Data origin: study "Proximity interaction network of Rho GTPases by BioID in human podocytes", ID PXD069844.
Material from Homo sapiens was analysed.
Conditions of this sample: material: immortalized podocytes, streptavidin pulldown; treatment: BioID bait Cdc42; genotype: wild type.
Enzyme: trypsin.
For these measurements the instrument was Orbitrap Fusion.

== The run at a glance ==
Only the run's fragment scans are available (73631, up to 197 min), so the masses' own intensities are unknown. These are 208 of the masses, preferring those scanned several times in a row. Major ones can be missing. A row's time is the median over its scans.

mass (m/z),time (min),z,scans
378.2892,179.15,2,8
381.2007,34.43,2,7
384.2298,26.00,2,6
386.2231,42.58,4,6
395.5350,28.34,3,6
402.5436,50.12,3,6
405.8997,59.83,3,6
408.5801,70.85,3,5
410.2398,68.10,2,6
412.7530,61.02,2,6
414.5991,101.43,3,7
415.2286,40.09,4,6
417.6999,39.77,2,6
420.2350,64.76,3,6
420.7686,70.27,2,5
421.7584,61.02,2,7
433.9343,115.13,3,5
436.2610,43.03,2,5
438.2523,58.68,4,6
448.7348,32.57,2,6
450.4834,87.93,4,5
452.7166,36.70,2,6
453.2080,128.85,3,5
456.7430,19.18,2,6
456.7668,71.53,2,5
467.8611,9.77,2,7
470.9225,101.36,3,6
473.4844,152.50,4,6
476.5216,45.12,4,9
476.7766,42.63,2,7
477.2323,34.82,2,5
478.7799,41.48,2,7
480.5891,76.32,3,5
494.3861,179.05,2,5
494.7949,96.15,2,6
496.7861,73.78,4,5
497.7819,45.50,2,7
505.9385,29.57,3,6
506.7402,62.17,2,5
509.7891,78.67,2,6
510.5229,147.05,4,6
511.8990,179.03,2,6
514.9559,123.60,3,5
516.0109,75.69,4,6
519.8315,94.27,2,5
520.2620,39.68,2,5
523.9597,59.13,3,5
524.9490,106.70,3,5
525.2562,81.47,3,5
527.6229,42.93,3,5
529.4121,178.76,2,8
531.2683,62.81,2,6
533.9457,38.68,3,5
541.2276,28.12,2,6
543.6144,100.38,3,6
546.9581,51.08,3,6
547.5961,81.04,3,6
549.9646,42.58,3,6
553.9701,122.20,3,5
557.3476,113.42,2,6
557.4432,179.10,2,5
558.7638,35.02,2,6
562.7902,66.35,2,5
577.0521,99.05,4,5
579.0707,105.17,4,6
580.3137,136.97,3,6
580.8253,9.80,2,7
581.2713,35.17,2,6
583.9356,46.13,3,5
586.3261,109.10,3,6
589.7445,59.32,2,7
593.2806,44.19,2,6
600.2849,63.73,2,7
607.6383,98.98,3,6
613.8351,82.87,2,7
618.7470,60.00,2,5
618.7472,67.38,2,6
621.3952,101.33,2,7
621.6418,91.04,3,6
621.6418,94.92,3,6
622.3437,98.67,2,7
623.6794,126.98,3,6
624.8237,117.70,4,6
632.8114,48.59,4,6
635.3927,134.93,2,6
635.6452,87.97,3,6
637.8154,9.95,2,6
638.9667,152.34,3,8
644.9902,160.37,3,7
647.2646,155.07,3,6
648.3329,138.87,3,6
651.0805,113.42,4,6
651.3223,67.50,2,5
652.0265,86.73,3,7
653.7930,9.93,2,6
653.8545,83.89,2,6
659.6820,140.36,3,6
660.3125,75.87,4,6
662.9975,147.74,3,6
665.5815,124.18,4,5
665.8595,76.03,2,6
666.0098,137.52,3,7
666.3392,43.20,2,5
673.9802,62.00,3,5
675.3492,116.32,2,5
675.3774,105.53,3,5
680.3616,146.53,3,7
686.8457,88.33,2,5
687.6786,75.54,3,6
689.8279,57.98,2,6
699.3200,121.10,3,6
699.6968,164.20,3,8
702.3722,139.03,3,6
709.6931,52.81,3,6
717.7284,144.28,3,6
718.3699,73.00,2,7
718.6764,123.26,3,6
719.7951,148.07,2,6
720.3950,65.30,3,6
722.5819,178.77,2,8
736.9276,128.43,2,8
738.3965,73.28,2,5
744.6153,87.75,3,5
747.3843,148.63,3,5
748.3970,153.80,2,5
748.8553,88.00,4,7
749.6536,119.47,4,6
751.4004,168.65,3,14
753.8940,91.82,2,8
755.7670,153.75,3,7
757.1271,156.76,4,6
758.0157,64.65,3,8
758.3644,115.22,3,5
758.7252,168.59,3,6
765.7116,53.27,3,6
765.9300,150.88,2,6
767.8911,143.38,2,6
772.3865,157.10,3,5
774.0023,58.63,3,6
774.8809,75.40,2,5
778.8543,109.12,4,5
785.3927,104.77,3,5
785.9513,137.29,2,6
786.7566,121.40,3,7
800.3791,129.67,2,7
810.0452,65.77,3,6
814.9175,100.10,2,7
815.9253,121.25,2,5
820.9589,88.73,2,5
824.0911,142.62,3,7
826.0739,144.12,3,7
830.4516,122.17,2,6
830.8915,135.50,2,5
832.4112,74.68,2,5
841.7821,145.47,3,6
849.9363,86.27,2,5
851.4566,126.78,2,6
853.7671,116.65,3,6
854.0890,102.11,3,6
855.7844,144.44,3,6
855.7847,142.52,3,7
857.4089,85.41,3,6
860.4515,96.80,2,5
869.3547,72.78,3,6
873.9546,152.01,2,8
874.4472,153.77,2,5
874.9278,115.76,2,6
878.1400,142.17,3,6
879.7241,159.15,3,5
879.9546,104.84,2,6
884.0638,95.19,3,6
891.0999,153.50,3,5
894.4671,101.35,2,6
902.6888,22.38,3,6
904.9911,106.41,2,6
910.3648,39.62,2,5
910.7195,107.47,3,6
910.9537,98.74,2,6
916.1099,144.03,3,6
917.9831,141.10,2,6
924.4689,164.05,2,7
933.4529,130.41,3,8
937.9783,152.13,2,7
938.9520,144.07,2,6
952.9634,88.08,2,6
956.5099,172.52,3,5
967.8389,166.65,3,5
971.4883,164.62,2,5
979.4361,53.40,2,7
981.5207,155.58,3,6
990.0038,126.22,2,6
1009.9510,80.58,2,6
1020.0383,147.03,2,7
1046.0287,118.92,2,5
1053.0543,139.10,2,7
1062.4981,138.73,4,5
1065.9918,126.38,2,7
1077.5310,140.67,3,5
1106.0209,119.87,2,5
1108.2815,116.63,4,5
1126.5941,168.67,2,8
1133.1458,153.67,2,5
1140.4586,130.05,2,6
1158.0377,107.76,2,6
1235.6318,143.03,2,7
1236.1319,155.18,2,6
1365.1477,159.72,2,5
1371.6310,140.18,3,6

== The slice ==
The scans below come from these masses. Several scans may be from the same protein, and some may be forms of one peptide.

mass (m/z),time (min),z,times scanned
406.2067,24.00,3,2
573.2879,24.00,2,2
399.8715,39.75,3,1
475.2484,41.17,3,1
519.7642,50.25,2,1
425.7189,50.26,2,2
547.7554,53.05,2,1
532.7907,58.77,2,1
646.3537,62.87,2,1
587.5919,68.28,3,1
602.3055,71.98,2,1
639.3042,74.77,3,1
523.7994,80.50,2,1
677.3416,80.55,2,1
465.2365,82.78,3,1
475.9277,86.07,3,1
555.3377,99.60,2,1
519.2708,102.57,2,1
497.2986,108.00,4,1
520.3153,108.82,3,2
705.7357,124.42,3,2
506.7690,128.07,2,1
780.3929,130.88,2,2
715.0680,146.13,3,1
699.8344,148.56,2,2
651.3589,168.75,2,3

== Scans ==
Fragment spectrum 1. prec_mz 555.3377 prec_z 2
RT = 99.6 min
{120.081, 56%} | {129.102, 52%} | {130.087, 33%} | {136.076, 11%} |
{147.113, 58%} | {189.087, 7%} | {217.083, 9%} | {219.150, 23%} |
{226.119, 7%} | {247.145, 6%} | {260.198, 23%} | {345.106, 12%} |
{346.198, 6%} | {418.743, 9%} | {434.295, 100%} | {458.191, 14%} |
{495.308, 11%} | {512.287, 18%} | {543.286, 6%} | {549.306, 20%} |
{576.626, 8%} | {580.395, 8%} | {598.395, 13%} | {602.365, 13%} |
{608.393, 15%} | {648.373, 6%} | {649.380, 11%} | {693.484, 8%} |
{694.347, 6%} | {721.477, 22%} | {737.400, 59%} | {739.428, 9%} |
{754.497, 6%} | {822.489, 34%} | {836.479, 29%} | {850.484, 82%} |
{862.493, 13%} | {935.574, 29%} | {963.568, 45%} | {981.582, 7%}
Likeliest peptide: [Formyl]-VDIRPQLLK
Chance of being right: 0.90
Source protein: Heterochromatin protein 1-binding protein 3 (HP1BP3, Q5SSJ5)
What each peak is: y1-H2O (129.102) | y1-NH3 (130.087) | y1 (147.113) | int(PQ) (226.119) | y2 (260.198) | y7^2 (434.295) | int(IRPQ) (495.308) | b4 (512.287) | y5 (598.395) | b6 (737.400) | y6 (754.497) | a7 (822.489) | b7 (850.484) | a8 (935.574) | b8 (963.568)

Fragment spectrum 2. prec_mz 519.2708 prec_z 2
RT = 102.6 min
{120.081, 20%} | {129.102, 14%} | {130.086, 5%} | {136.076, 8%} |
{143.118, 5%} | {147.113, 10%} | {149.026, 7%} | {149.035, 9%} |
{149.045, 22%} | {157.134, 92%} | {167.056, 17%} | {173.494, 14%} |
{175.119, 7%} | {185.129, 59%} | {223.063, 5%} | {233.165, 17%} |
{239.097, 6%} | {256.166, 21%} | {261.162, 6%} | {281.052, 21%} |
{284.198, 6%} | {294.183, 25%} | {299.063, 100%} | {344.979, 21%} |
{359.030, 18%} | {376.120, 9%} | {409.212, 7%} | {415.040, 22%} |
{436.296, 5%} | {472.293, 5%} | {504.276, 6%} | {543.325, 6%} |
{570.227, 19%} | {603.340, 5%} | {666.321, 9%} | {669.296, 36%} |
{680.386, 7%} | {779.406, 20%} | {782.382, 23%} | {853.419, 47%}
Likeliest peptide: ALAIVC[Carboxymethyl]DFK
Chance of being right: 0.99
Source protein: Serine/threonine-protein kinase MRCK alpha (CDC42BPA, Q5VT25)
What each peak is: F immonium (120.081) | y1-H2O (129.102) | y1-NH3 (130.086) | y1 (147.113) | a2 (157.134) | b2 (185.129) | b3 (256.166) | int(AIV) (284.198) | y2 (294.183) | int(VC[Carboxymethyl]D) (376.120) | y3 (409.212) | y4 (570.227) | y5 (669.296) | y6 (782.382) | y7 (853.419)

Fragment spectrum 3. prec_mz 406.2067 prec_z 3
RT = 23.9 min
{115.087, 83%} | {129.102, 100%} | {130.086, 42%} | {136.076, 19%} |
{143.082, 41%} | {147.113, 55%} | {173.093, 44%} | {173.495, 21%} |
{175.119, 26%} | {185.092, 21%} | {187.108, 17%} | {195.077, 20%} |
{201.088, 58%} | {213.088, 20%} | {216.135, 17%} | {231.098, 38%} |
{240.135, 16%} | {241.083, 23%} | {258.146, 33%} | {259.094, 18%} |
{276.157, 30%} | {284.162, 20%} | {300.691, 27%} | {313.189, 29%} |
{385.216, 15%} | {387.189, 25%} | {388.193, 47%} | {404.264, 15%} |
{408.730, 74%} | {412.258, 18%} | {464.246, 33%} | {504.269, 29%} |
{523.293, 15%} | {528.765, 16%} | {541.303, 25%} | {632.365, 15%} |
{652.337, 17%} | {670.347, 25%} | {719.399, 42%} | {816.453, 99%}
Likeliest peptide: AAEEPSKVEEK
Chance of being right: 0.99
Source protein: Myristoylated alanine-rich C-kinase substrate (MARCKS, P29966)
What each peak is: a2 (115.087) | y1-H2O (129.102) | y1-NH3 (130.086) | b2 (143.082) | y1 (147.113) | int(AE-CO) (173.093) | int(PS) (185.092) | int(AE) (201.088) | int(SK) (216.135) | int(EE-CO) (231.098) | int(EE-H2O) (241.083) | y2-H2O (258.146) | int(EE) (259.094) | y2 (276.157) | int(PSK) (313.189) | y3-H2O (387.189) | y7^2 (408.730) | int(PSKV) (412.258) | y8-H2O^2 (464.246) | y4 (504.269) | y9-H2O^2 (528.765) | int(PSKVE) (541.303) | y5 (632.365) | int(PSKVEE) (670.347) | y6 (719.399) | y7 (816.453)

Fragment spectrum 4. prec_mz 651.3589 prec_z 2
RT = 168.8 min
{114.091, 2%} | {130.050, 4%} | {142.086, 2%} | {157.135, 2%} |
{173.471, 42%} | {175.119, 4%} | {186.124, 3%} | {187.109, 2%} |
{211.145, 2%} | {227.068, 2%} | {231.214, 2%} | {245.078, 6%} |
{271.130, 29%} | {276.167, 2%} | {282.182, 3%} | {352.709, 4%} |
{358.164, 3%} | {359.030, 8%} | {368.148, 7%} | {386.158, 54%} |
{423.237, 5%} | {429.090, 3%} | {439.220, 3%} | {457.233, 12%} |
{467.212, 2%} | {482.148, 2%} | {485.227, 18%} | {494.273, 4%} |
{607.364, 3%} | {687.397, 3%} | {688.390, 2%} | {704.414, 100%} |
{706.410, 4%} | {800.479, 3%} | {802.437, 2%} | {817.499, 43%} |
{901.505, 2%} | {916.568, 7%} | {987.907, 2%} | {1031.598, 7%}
Likeliest peptide: [Formyl]-LEDVLPLAFTR
Chance of being right: 0.85
Source protein: Heterochromatin protein 1-binding protein 3 (HP1BP3, Q5SSJ5)
What each peak is: a1 (114.091) | b1 (142.086) | y1 (175.119) | int(LP) (211.145) | int(ED-H2O) (227.068) | int(ED) (245.078) | b2 (271.130) | y2 (276.167) | int(PLA) (282.182) | y6^2 (352.709) | a3 (358.164) | b3-H2O (368.148) | b3 (386.158) | y3 (423.237) | a4 (457.233) | b4-H2O (467.212) | b4 (485.227) | y4 (494.273) | y5 (607.364) | y6 (704.414) | y7-NH3 (800.479) | y7 (817.499) | y8 (916.568) | y9 (1031.598)

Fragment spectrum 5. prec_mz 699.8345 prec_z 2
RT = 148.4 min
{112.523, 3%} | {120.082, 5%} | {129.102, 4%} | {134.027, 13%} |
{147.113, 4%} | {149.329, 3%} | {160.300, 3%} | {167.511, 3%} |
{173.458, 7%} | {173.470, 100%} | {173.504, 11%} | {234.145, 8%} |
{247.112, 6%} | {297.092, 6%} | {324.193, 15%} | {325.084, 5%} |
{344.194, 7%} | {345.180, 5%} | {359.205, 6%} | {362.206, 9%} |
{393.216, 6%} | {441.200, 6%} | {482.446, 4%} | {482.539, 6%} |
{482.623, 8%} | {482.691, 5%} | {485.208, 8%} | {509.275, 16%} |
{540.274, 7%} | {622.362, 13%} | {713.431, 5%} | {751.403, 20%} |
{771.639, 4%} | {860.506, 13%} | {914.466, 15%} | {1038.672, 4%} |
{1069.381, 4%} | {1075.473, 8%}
Likeliest peptide: [Gln->pyro-Glu]-QVLC[Carboxymethyl]YELFQSK
Chance of being right: 0.99
Source protein: Serine/threonine-protein kinase MRCK alpha (CDC42BPA, Q5VT25)
What each peak is: F immonium (120.082) | y1-H2O (129.102) | y1 (147.113) | y2 (234.145) | b3 (324.193) | y3-H2O (344.194) | y3-NH3 (345.180) | y3 (362.206) | b4 (485.208) | y4 (509.275) | y5 (622.362) | y6 (751.403) | y7 (914.466) | y8 (1075.473)

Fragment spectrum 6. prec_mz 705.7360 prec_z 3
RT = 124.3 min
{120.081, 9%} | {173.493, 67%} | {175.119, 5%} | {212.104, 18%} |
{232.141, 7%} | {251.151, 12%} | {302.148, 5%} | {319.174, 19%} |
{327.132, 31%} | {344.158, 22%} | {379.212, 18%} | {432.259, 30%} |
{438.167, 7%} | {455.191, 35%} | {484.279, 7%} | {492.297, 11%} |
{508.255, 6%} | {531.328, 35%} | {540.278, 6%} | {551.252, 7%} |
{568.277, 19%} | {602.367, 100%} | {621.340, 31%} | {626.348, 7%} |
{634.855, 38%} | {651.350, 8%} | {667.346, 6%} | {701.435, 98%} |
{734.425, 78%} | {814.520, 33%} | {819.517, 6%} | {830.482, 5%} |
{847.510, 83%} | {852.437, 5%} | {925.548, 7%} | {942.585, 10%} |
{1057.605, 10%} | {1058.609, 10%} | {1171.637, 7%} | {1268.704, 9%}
Likeliest peptide: IHQIELIPNDQLVAVISGR
Chance of being right: 0.99
Source protein: Serine/threonine-protein kinase MRCK alpha (CDC42BPA, Q5VT25)
What each peak is: y1 (175.119) | int(PN) (212.104) | y2 (232.141) | b2 (251.151) | y3-NH3 (302.148) | y3 (319.174) | int(PND) (327.132) | b3 (379.212) | y4 (432.259) | int(PNDQ) (455.191) | int(QIEL) (484.279) | b4 (492.297) | int(HQIE) (508.255) | y5 (531.328) | int(PNDQL) (568.277) | y6 (602.367) | b5 (621.340) | y12-NH3^2 (626.348) | y12^2 (634.855) | b11^2 (651.350) | int(PNDQLV) (667.346) | y7 (701.435) | b6 (734.425) | y8 (814.520) | a7 (819.517) | b7-NH3 (830.482) | b7 (847.510) | y9-NH3 (925.548) | y9 (942.585) | y10 (1057.605) | b9 (1058.609) | y12 (1268.704)

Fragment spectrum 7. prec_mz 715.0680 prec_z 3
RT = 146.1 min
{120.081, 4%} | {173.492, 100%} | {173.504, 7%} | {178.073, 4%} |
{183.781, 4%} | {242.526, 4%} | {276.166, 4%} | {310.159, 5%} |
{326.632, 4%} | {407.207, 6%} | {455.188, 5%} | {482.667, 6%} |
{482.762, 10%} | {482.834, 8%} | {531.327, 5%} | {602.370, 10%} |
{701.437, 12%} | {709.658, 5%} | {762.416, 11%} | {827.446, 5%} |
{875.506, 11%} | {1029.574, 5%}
Likeliest peptide: [Formyl]-IHQIELIPNDQLVAVISGR
Chance of being right: 0.40
Source protein: Serine/threonine-protein kinase MRCK alpha (CDC42BPA, Q5VT25), if the peptide is right
What each peak is: b3 (407.207) | y5 (531.327) | y6 (602.370) | y7 (701.437) | b6 (762.416) | b7 (875.506)

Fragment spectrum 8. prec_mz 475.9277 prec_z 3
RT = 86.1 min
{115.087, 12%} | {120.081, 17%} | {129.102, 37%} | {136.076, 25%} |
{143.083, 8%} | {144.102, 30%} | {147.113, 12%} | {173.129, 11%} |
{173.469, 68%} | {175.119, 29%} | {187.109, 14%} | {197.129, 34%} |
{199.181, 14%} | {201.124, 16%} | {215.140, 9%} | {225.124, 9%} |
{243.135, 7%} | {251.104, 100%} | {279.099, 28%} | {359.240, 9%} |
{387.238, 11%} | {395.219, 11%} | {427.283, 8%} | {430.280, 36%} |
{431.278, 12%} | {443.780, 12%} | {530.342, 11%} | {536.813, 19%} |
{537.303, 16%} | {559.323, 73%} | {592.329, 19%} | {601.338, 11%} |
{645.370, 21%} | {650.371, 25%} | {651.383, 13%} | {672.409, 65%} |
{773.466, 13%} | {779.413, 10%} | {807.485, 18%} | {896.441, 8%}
Likeliest peptide: [Gln->pyro-Glu]-QLEDALKDVQKR
Chance of being right: 0.99
Source protein: Uveal autoantigen with coiled-coil domains and ankyrin repeats (UACA, Q9BZF9)
What each peak is: y1 (175.119) | a2 (197.129) | b2 (225.124) | y6^2 (387.238) | y3 (431.278) | y7^2 (443.780) | y4 (530.342) | y9^2 (536.813) | y10-H2O^2 (592.329) | y10^2 (601.338) | y5 (645.370) | y6 (773.466) | b8 (896.441)

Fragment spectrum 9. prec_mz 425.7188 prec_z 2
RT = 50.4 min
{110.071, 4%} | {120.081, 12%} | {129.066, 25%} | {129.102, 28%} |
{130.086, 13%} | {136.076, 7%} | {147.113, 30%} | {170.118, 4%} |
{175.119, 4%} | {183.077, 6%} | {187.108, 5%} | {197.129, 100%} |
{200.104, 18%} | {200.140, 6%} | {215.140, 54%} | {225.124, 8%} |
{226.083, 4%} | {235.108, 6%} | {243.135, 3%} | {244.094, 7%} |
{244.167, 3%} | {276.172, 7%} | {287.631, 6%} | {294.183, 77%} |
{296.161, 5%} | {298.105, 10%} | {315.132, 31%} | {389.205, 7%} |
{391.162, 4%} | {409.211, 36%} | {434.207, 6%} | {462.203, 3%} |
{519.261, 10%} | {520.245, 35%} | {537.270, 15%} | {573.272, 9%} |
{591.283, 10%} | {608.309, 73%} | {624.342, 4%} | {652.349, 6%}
Likeliest peptide: EIAQDFK
Chance of being right: 0.99
Source protein: Histone H3.3 (H3-3A, P84243) (or a close relative)
What each peak is: F immonium (120.081) | y1-H2O (129.102) | y1-NH3 (130.086) | y1 (147.113) | int(AQ) (200.104) | a2 (215.140) | b2-H2O (225.124) | b2 (243.135) | int(QD) (244.094) | y2-H2O (276.172) | y2 (294.183) | b3-H2O (296.161) | int(AQD) (315.132) | int(QDF) (391.162) | y3 (409.211) | int(AQDF) (462.203) | y4-H2O (519.261) | y4-NH3 (520.245) | y4 (537.270) | y5-NH3 (591.283) | y5 (608.309)

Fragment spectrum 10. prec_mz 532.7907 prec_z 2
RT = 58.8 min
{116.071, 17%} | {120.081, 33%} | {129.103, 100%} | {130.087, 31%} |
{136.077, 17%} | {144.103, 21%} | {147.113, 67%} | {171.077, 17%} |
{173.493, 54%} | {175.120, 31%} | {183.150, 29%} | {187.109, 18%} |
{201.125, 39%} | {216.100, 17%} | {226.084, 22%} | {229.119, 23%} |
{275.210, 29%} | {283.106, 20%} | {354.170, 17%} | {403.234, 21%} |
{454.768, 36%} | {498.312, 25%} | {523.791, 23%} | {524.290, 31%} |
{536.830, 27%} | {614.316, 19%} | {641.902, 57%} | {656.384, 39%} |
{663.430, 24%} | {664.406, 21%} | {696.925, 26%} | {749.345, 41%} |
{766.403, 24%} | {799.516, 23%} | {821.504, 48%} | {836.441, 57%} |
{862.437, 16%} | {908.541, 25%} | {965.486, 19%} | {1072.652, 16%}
Likeliest peptide: [Formyl]-GASGTFQLKK
Chance of being right: 0.85
Source protein: Heterochromatin protein 1-binding protein 3 (HP1BP3, Q5SSJ5)
What each peak is: F immonium (120.081) | y1-H2O (129.103) | y1-NH3 (130.087) | y1 (147.113) | a3 (216.100) | b3-H2O (226.084) | y2 (275.210) | b4-H2O (283.106) | y8^2 (454.768) | p-H2O^2 (523.791) | p-NH3^2 (524.290) | y5 (663.430) | y7 (821.504) | y8 (908.541)

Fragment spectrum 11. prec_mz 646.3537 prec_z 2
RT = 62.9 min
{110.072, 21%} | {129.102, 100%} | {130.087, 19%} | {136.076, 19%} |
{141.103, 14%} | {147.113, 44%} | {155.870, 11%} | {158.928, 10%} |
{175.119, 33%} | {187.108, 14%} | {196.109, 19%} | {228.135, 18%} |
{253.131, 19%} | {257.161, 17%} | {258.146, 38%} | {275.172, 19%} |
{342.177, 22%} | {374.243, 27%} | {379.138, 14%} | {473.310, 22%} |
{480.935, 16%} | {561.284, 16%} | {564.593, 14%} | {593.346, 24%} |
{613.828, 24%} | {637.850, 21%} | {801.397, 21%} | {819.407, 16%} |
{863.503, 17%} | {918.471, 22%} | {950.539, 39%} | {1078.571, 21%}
Likeliest peptide: [Formyl]-GKGASGSFVVVQK
Chance of being right: 0.90
Source protein: Heterochromatin protein 1-binding protein 3 (HP1BP3, Q5SSJ5)
What each peak is: y1-H2O (129.102) | y1-NH3 (130.087) | y1 (147.113) | b2-H2O (196.109) | int(VQ) (228.135) | b3-H2O (253.131) | y2-H2O (257.161) | y2-NH3 (258.146) | y2 (275.172) | b4 (342.177) | y3 (374.243) | y4 (473.310) | p-NH3^2 (637.850) | b9-H2O (801.397) | b9 (819.407) | y8 (863.503) | b10 (918.471) | y9 (950.539) | y11 (1078.571)

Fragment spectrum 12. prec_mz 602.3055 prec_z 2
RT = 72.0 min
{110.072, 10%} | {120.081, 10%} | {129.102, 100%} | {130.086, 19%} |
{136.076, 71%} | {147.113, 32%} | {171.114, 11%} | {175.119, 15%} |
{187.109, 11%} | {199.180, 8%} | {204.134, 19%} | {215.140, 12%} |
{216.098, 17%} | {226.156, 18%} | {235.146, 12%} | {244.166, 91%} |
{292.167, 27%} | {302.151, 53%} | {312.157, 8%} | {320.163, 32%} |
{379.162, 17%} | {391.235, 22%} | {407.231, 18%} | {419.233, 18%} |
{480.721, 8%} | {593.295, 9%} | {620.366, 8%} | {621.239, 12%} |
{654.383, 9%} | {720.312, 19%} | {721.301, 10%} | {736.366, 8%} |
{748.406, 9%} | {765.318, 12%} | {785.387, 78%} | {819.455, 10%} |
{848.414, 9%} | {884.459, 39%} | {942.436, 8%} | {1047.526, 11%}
Likeliest peptide: [Formyl]-KYVSQYYPK
Chance of being right: 0.80
Not ruled out: K[Formyl]YVSQYYPK (0.05)
Source protein: Heterochromatin protein 1-binding protein 3 (HP1BP3, Q5SSJ5)
What each peak is for the leading candidate: a1 (129.102) | y1-NH3 (130.086) | Y immonium (136.076) | y1 (147.113) | int(VS) (187.109) | int(SQ) (216.098) | y2-H2O (226.156) | y2 (244.166) | a2 (292.167) | b2-H2O (302.151) | b2 (320.163) | int(SQY) (379.162) | a3 (391.235) | y3 (407.231) | b3 (419.233) | b7^2 (480.721) | p-H2O^2 (593.295) | y6 (785.387) | y7 (884.459) | b7-H2O (942.436) | y8 (1047.526)

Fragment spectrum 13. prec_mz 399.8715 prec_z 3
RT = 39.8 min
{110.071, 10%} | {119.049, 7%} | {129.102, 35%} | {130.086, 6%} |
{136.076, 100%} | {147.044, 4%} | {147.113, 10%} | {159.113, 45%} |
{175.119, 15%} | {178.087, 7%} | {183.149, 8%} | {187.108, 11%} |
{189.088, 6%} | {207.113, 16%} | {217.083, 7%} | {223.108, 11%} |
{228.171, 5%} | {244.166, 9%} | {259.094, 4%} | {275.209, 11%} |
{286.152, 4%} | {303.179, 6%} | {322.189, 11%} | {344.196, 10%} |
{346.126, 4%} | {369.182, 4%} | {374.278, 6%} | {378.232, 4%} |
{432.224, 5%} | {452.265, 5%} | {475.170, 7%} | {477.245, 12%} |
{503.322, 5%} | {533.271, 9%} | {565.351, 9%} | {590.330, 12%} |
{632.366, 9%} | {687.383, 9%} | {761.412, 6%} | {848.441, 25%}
Likeliest peptide: YSVSEEEVKK
Chance of being right: 0.99
Source protein: Uveal autoantigen with coiled-coil domains and ankyrin repeats (UACA, Q9BZF9)
What each peak is: y1-H2O (129.102) | y1-NH3 (130.086) | Y immonium (136.076) | y1 (147.113) | a2 (223.108) | y2 (275.209) | int(SEE) (346.126) | y3 (374.278) | int(SEEE) (475.170) | y4 (503.322) | y5 (632.366) | y6 (761.412) | y7 (848.441)

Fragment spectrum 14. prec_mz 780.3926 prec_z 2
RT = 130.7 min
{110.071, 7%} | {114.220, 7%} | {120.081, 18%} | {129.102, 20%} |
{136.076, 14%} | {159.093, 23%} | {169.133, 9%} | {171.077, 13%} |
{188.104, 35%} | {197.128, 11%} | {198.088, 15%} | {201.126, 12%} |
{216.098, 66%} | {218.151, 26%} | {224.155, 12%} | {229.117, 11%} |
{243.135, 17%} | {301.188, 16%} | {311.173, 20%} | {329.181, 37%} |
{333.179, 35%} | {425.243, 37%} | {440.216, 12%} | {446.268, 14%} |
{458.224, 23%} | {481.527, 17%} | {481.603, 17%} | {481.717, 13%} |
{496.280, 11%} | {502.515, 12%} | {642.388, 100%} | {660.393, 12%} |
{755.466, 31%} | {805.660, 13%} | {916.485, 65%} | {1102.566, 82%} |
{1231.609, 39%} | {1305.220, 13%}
Likeliest peptide: NTLEWC[Carboxymethyl]LPVIDAK
Chance of being right: 0.99
Source protein: Coatomer subunit delta (ARCN1, P48444)
What each peak is: y1-H2O (129.102) | W immonium (159.093) | int(PV-CO) (169.133) | a2 (188.104) | int(PV) (197.128) | b2-H2O (198.088) | y2-NH3 (201.126) | b2 (216.098) | y2 (218.151) | int(ID) (229.117) | int(LE) (243.135) | a3 (301.188) | b3-H2O (311.173) | b3 (329.181) | y3 (333.179) | int(PVID) (425.243) | b4-H2O (440.216) | y4 (446.268) | b4 (458.224) | int(PVIDA) (496.280) | y6 (642.388) | y7 (755.466) | y8 (916.485) | y9 (1102.566) | y10 (1231.609)

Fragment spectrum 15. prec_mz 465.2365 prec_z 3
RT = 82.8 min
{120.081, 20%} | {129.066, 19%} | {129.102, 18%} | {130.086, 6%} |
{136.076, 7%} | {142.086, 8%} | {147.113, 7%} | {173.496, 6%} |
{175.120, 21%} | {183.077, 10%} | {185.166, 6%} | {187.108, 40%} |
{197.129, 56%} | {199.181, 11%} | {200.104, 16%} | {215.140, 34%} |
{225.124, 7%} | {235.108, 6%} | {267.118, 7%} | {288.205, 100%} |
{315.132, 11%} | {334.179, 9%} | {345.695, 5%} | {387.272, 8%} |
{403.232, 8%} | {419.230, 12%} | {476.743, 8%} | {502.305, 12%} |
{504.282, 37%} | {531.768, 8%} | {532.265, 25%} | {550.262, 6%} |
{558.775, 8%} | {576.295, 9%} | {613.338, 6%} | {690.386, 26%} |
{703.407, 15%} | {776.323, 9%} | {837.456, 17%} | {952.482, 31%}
Relative to scan 9, this peptide measures about 543.26 Da heavier. Moved by the same mass: that scan's y1 to 690.386 (y5 here), y2 to 837.456 (y6 here), y3 to 952.482 (y7 here).
Likeliest peptide: EIAQDFK[Carboxymethyl]TDLR
Chance of being right: 0.75
Source protein: Histone H3.3 (H3-3A, P84243) (or a close relative), if the peptide is right
What each peak is: F immonium (120.081) | y1 (175.120) | int(AQ) (200.104) | a2 (215.140) | b2-H2O (225.124) | y2 (288.205) | int(AQD) (315.132) | int(FK[Carboxymethyl]) (334.179) | y5^2 (345.695) | y3 (403.232) | y6^2 (419.230) | y7^2 (476.743) | y4 (504.282) | y8-H2O^2 (531.768) | y8-NH3^2 (532.265) | y9^2 (576.295) | y5 (690.386) | y6 (837.456) | y7 (952.482)

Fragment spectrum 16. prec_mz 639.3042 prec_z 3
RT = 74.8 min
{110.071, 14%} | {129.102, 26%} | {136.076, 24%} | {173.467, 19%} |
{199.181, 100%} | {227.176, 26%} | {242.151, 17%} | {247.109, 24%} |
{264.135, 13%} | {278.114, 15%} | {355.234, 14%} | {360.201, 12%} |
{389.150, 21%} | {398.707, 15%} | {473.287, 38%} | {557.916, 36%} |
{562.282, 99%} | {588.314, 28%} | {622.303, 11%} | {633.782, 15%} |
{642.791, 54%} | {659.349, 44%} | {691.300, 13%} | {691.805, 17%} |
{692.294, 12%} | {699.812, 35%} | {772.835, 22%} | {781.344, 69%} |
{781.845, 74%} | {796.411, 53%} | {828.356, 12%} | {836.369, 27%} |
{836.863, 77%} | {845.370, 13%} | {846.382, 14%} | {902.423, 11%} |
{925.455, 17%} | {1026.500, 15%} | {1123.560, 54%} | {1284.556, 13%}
Likeliest peptide: LLQYNC[Carboxymethyl]PTEHADLQGR
Chance of being right: 0.99
Source protein: Uveal autoantigen with coiled-coil domains and ankyrin repeats (UACA, Q9BZF9)
What each peak is: H immonium (110.071) | Y immonium (136.076) | a2 (199.181) | b2 (227.176) | int(LQ) (242.151) | int(YN) (278.114) | b3 (355.234) | y3 (360.201) | y7^2 (398.707) | y4 (473.287) | y10^2 (562.282) | y5 (588.314) | y11-H2O^2 (633.782) | y11^2 (642.791) | y6 (659.349) | y12-NH3^2 (691.300) | y12-NH3^2 13C (691.805) | y12^2 (699.812) | y13-NH3^2 (772.835) | y13^2 (781.344) | y13^2 13C (781.845) | y7 (796.411) | y14-H2O^2 (836.369) | y14-NH3^2 (836.863) | y14^2 (845.370) | y8 (925.455) | y9 (1026.500) | y10 (1123.560)

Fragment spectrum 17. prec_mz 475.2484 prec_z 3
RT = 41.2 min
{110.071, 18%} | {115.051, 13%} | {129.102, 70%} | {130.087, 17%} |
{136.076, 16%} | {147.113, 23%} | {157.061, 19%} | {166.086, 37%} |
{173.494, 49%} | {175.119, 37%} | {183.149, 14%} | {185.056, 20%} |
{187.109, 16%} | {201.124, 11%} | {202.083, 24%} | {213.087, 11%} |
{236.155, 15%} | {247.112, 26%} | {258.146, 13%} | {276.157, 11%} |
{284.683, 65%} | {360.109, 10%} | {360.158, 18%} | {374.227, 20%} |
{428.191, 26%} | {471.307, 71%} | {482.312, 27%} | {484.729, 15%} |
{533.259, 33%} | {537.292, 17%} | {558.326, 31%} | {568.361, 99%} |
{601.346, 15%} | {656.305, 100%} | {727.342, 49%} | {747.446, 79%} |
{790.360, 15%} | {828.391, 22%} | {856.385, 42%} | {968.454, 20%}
Likeliest peptide: [Formyl]-RNEIDAEPPAKR
Chance of being right: 0.65
Source protein: Ribosome biogenesis protein BRX1 homolog (BRIX1, Q8TDN6), if the peptide is right
What each peak is: y1 (175.119) | y4^2 (236.155) | y5^2 (284.683) | b3 (428.191) | y4 (471.307) | y5 (568.361) | b5 (656.305) | b6 (727.342) | a7 (828.391) | b7 (856.385)

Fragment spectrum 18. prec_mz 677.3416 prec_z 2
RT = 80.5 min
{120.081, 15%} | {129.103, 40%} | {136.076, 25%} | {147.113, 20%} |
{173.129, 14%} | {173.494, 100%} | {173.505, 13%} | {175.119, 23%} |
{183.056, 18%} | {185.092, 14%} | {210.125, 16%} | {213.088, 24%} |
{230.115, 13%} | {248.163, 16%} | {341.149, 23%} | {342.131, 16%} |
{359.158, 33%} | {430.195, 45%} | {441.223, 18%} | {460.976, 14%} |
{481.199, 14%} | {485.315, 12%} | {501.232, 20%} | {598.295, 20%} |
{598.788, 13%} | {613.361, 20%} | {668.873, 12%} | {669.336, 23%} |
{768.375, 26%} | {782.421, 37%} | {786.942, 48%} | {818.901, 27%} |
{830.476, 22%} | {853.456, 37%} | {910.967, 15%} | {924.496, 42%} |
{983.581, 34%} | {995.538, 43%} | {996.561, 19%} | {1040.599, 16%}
Likeliest peptide: [Formyl]-TTQAAAIIDHER
Chance of being right: 0.85
Source protein: Serine/threonine-protein kinase MRCK alpha (CDC42BPA, Q5VT25)
What each peak is: y1 (175.119) | b2-H2O (213.088) | b3-H2O (341.149) | b3-NH3 (342.131) | b3 (359.158) | b4 (430.195) | y3 (441.223) | b5 (501.232) | y5 (669.336) | y6 (782.421) | y7 (853.456) | y8 (924.496) | y9 (995.538)

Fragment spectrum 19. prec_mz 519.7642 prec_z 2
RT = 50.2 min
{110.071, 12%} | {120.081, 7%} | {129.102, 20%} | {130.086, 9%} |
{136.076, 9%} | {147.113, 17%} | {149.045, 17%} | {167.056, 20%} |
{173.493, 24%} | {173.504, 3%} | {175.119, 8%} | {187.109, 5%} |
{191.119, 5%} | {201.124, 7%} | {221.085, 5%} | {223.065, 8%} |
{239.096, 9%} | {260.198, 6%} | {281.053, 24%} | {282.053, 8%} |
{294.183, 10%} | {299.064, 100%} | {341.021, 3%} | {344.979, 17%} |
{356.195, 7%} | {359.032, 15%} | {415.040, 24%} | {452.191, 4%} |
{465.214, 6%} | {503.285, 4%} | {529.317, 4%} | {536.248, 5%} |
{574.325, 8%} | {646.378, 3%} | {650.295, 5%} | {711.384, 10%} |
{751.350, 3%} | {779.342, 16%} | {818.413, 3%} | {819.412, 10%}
Likeliest peptide: [Formyl]-EGIHANEIK
Chance of being right: 0.85
Source protein: Serine/threonine-protein kinase MRCK alpha (CDC42BPA, Q5VT25)
What each peak is: H immonium (110.071) | y1-H2O (129.102) | y1-NH3 (130.086) | y1 (147.113) | y2 (260.198) | y6^2 (356.195) | int(HANE) (452.191) | b4 (465.214) | y4 (503.285) | b5 (536.248) | y5 (574.325) | b6 (650.295) | y6 (711.384) | b7 (779.342)

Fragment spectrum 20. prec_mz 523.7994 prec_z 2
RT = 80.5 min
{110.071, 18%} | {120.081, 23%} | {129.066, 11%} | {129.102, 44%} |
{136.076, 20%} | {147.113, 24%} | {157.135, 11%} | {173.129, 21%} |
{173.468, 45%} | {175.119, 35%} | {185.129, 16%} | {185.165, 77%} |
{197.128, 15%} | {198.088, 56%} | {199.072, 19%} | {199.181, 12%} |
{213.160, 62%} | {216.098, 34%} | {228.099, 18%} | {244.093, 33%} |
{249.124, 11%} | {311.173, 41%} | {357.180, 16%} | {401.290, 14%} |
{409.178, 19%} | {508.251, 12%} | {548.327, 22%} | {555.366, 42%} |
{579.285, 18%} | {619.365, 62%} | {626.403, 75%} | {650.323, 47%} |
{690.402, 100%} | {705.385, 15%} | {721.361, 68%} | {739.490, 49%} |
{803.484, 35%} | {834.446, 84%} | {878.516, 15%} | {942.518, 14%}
Likeliest peptide: VLLAAAVC[Carboxymethyl]TK
Chance of being right: 0.99
Source protein: Coatomer subunit delta (ARCN1, P48444)
What each peak is: y1-H2O (129.102) | y1 (147.113) | a2 (185.165) | b2 (213.160) | y3 (409.178) | y4 (508.251) | y5 (579.285) | y6 (650.323) | y7 (721.361) | y8 (834.446)

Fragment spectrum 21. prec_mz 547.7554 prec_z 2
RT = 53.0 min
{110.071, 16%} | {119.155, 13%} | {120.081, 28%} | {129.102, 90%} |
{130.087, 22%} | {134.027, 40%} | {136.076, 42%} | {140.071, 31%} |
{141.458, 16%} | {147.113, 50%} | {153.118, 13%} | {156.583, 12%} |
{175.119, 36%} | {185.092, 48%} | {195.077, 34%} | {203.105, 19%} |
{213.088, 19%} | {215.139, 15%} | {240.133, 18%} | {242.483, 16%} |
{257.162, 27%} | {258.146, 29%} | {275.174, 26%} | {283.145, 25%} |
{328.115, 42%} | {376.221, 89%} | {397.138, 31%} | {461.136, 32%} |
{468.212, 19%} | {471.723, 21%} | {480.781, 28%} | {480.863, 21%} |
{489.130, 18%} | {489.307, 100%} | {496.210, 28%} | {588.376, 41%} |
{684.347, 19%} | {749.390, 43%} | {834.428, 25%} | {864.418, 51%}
Likeliest peptide: ETDC[Carboxymethyl]VLTQK
Chance of being right: 0.99
Source protein: Poly(A) polymerase alpha (PAPOLA, P51003)
What each peak is: y1-H2O (129.102) | y1-NH3 (130.087) | y1 (147.113) | a2 (203.105) | b2-H2O (213.088) | int(LT) (215.139) | y2-H2O (257.162) | y2-NH3 (258.146) | y2 (275.174) | b3-H2O (328.115) | y3 (376.221) | b4-H2O (489.130) | y4 (489.307) | y5 (588.376) | y6 (749.390) | y7 (864.418)

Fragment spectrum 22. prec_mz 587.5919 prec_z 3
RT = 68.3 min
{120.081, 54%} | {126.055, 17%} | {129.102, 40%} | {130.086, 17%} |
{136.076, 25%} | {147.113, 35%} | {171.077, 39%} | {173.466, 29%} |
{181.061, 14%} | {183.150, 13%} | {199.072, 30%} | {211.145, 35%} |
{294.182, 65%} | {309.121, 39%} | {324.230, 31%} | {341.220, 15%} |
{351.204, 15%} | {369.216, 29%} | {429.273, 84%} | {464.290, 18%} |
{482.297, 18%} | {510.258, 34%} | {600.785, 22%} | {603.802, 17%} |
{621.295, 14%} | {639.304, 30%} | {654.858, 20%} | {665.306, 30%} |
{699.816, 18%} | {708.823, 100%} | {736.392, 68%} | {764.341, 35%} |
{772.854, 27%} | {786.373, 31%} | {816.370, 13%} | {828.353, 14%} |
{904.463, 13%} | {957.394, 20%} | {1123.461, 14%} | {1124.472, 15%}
Likeliest peptide: ESQSEREEFESEFK
Chance of being right: 0.99
Source protein: Serine/threonine-protein kinase MRCK alpha (CDC42BPA, Q5VT25)
What each peak is: F immonium (120.081) | y1-H2O (129.102) | y1-NH3 (130.086) | y1 (147.113) | b2-H2O (199.072) | y2 (294.182) | y4 (510.258) | y9^2 (600.785) | y5-H2O (621.295) | y5 (639.304) | y10^2 (665.306) | y11-H2O^2 (699.816) | y11^2 (708.823) | y12-NH3^2 (764.341) | y12^2 (772.854) | y6 (786.373) | y13^2 (816.370) | b7-H2O (828.353) | b8-H2O (957.394)

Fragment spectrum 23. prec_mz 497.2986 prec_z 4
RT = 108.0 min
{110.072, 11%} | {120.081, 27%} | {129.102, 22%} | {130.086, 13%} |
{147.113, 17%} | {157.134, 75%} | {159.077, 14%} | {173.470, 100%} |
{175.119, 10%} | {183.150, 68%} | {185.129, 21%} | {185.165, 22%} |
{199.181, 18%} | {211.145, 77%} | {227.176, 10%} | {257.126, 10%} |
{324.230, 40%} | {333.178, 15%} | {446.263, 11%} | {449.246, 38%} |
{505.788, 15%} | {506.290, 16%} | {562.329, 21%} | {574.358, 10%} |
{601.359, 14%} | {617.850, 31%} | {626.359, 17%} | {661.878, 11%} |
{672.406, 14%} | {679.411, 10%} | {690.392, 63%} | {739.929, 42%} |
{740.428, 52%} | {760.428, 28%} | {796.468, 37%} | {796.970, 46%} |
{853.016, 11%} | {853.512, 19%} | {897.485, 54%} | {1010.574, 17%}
Likeliest peptide: ALPLIVGAQLIHADKLGEK
Chance of being right: 0.99
Source protein: Heterochromatin protein 1-binding protein 3 (HP1BP3, Q5SSJ5)
What each peak is: H immonium (110.072) | y1-H2O (129.102) | y1-NH3 (130.086) | y1 (147.113) | a2 (157.134) | int(LP-CO) (183.150) | b2 (185.129) | int(LI-CO) (199.181) | int(LP) (211.145) | int(LI) (227.176) | int(GAQ) (257.126) | int(LPL) (324.230) | y3 (333.178) | y4 (446.263) | y8^2 (449.246) | y9^2 (505.788) | y9^2 13C (506.290) | y10^2 (562.329) | y5 (574.358) | y17^3 (601.359) | y11-NH3^2 (617.850) | y11^2 (626.359) | y12^2 (661.878) | y13^2 (690.392) | y14^2 (739.929) | y14^2 13C (740.428) | y7 (760.428) | y15^2 (796.468) | y15^2 13C (796.970) | y16^2 (853.016) | y16^2 13C (853.512) | y8 (897.485) | y9 (1010.574)

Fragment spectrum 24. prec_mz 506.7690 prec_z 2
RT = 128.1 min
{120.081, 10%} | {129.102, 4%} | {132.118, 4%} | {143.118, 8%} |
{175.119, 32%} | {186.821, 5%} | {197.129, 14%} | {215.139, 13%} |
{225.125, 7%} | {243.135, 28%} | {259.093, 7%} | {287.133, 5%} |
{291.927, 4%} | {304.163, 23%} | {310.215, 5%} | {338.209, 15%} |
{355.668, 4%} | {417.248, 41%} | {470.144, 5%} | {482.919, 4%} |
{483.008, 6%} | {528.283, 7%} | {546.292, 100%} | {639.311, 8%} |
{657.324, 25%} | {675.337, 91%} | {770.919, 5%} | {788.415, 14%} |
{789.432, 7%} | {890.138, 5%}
Likeliest peptide: [Gln->pyro-Glu]-QLLEELER
Chance of being right: 0.99
Source protein: Arginine and glutamate-rich protein 1 (ARGLU1, Q9NWB6)
What each peak is: y1 (175.119) | a2 (197.129) | int(LE-CO) (215.139) | b2 (225.125) | int(LE) (243.135) | int(EE) (259.093) | y2-NH3 (287.133) | y2 (304.163) | a3 (310.215) | b3 (338.209) | y3 (417.248) | y4-H2O (528.283) | y4 (546.292) | y5-H2O (657.324) | y5 (675.337) | y6 (788.415)

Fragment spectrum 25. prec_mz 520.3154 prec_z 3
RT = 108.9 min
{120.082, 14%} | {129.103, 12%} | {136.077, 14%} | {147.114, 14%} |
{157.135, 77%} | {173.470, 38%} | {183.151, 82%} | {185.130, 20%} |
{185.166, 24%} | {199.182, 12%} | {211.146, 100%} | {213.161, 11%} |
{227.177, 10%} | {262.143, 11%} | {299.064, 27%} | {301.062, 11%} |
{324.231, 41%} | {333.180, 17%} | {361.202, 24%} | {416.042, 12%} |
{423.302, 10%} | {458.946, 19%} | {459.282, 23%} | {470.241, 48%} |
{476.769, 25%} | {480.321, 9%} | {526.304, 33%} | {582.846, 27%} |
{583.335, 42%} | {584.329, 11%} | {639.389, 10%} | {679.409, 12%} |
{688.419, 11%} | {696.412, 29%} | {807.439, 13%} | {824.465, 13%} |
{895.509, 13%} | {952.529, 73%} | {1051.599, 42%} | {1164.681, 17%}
Compared with scan 23, the neutral mass is about 427.24 Da lighter. Shared peaks include scan 23's b2 and y1. Shifted by that mass, divided by the ion's charge: scan 23's y7 to 333.180 (y3 here), y8 to 470.241 (y4 here), y13^2 to 476.769 (y9^2 here), y14^2 to 526.304 (y10^2 here), y15^2 to 582.846 (y11^2 here).
Likeliest peptide: ALPLIVGAQLIHADK
Chance of being right: 0.99
Source protein: Heterochromatin protein 1-binding protein 3 (HP1BP3, Q5SSJ5)
What each peak is: y1-H2O (129.103) | y1 (147.114) | a2 (157.135) | int(LP-CO) (183.151) | b2 (185.130) | int(IV-CO) (185.166) | int(LI-CO) (199.182) | int(LP) (211.146) | int(IV) (213.161) | int(LI) (227.177) | y2 (262.143) | int(LPL) (324.231) | y3 (333.180) | int(PLIV) (423.302) | y13^3 (458.946) | y13^3 13C (459.282) | y4 (470.241) | y9^2 (476.769) | int(PLIVG) (480.321) | y10^2 (526.304) | y11^2 (582.846) | y12^2 (639.389) | y13-NH3^2 (679.409) | y6 (696.412) | y7-NH3 (807.439) | y7 (824.465) | y8 (895.509) | y9 (952.529) | y10 (1051.599) | y11 (1164.681)

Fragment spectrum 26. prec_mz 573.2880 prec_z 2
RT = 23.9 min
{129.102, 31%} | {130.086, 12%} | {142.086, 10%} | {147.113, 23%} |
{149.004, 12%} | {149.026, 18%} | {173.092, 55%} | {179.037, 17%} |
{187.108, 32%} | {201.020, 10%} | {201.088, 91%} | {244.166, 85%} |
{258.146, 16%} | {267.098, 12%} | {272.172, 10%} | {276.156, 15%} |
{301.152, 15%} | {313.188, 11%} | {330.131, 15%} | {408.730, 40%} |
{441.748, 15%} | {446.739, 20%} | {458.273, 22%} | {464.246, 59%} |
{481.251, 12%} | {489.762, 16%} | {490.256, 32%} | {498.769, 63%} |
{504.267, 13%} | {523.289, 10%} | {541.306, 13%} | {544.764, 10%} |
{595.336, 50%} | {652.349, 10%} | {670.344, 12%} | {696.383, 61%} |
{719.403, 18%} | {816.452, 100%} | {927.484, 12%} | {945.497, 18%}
Compared with scan 3, the neutral mass is about 71.04 Da lighter. Recurring here: scan 3's y1, y2, y4, y6, y7 and y7^2.
Likeliest peptide: AEEPSKVEEK
Chance of being right: 0.99
Source protein: Myristoylated alanine-rich C-kinase substrate (MARCKS, P29966)
What each peak is: y1-H2O (129.102) | y1-NH3 (130.086) | y1 (147.113) | a2 (173.092) | b2 (201.088) | y2-H2O (258.146) | y2 (276.156) | int(PSK) (313.188) | b3 (330.131) | y7^2 (408.730) | y8-H2O^2 (464.246) | y4 (504.267) | int(PSKVEE) (670.344) | y6 (719.403) | y7 (816.452) | y8-H2O (927.484) | y8 (945.497)

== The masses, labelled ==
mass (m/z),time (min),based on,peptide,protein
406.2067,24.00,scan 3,AAEEPSKVEEK,MARCKS
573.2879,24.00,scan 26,AEEPSKVEEK,MARCKS
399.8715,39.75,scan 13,YSVSEEEVKK,UACA
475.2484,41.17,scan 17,[Formyl]-RNEIDAEPPAKR (uncertain),"BRIX1, if the peptide is right"
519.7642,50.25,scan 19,[Formyl]-EGIHANEIK,CDC42BPA
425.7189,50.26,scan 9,EIAQDFK,H3-3A (or a close relative)
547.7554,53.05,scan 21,ETDC[Carboxymethyl]VLTQK,PAPOLA
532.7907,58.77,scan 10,[Formyl]-GASGTFQLKK,HP1BP3
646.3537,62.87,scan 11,[Formyl]-GKGASGSFVVVQK,HP1BP3
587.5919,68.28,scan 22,ESQSEREEFESEFK,CDC42BPA
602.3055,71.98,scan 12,[Formyl]-KYVSQYYPK (site uncertain),HP1BP3
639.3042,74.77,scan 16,LLQYNC[Carboxymethyl]PTEHADLQGR,UACA
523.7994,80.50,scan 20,VLLAAAVC[Carboxymethyl]TK,ARCN1
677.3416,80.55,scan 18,[Formyl]-TTQAAAIIDHER,CDC42BPA
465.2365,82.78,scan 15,EIAQDFK[Carboxymethyl]TDLR (uncertain),"H3-3A (or a close relative), if the peptide is right"
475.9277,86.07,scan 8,[Gln->pyro-Glu]-QLEDALKDVQKR,UACA
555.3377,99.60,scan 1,[Formyl]-VDIRPQLLK,HP1BP3
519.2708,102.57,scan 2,ALAIVC[Carboxymethyl]DFK,CDC42BPA
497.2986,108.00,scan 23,ALPLIVGAQLIHADKLGEK,HP1BP3
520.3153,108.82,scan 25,ALPLIVGAQLIHADK,HP1BP3
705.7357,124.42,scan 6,IHQIELIPNDQLVAVISGR,CDC42BPA
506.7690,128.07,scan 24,[Gln->pyro-Glu]-QLLEELER,ARGLU1
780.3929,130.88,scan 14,NTLEWC[Carboxymethyl]LPVIDAK,ARCN1
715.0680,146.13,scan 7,[Formyl]-IHQIELIPNDQLVAVISGR (only a guess),"CDC42BPA, if the peptide is right"
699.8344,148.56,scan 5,[Gln->pyro-Glu]-QVLC[Carboxymethyl]YELFQSK,CDC42BPA
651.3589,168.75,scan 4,[Formyl]-LEDVLPLAFTR,HP1BP3

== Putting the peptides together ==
- Scans 1, 4, 10, 11, 12, 23 and 25: 7 peptides of Heterochromatin protein 1-binding protein 3 (HP1BP3, Q5SSJ5). These scans cover residues 15-33, 221-233, 259-269, 283-291, 294-302 and 321-330 of its 553 residues.
- Scans 2, 5, 6, 18, 19 and 22: 6 peptides of Serine/threonine-protein kinase MRCK alpha (CDC42BPA, Q5VT25). These scans cover residues 708-716, 749-762, 1104-1112, 1229-1240, 1268-1286 and 1337-1347 of its 1732 residues. Scan 7 may belong here too.
- Scans 3 and 26: 2 peptides of Myristoylated alanine-rich C-kinase substrate (MARCKS, P29966). These scans cover residues 257-267 of its 332 residues.
- Scans 8, 13 and 16: 3 peptides of Uveal autoantigen with coiled-coil domains and ankyrin repeats (UACA, Q9BZF9). These scans cover residues 120-135, 494-505 and 1016-1025 of its 1416 residues.
- Scans 14 and 20: 2 peptides of Coatomer subunit delta (ARCN1, P48444). These scans cover residues 2-11 and 436-448 of its 511 residues.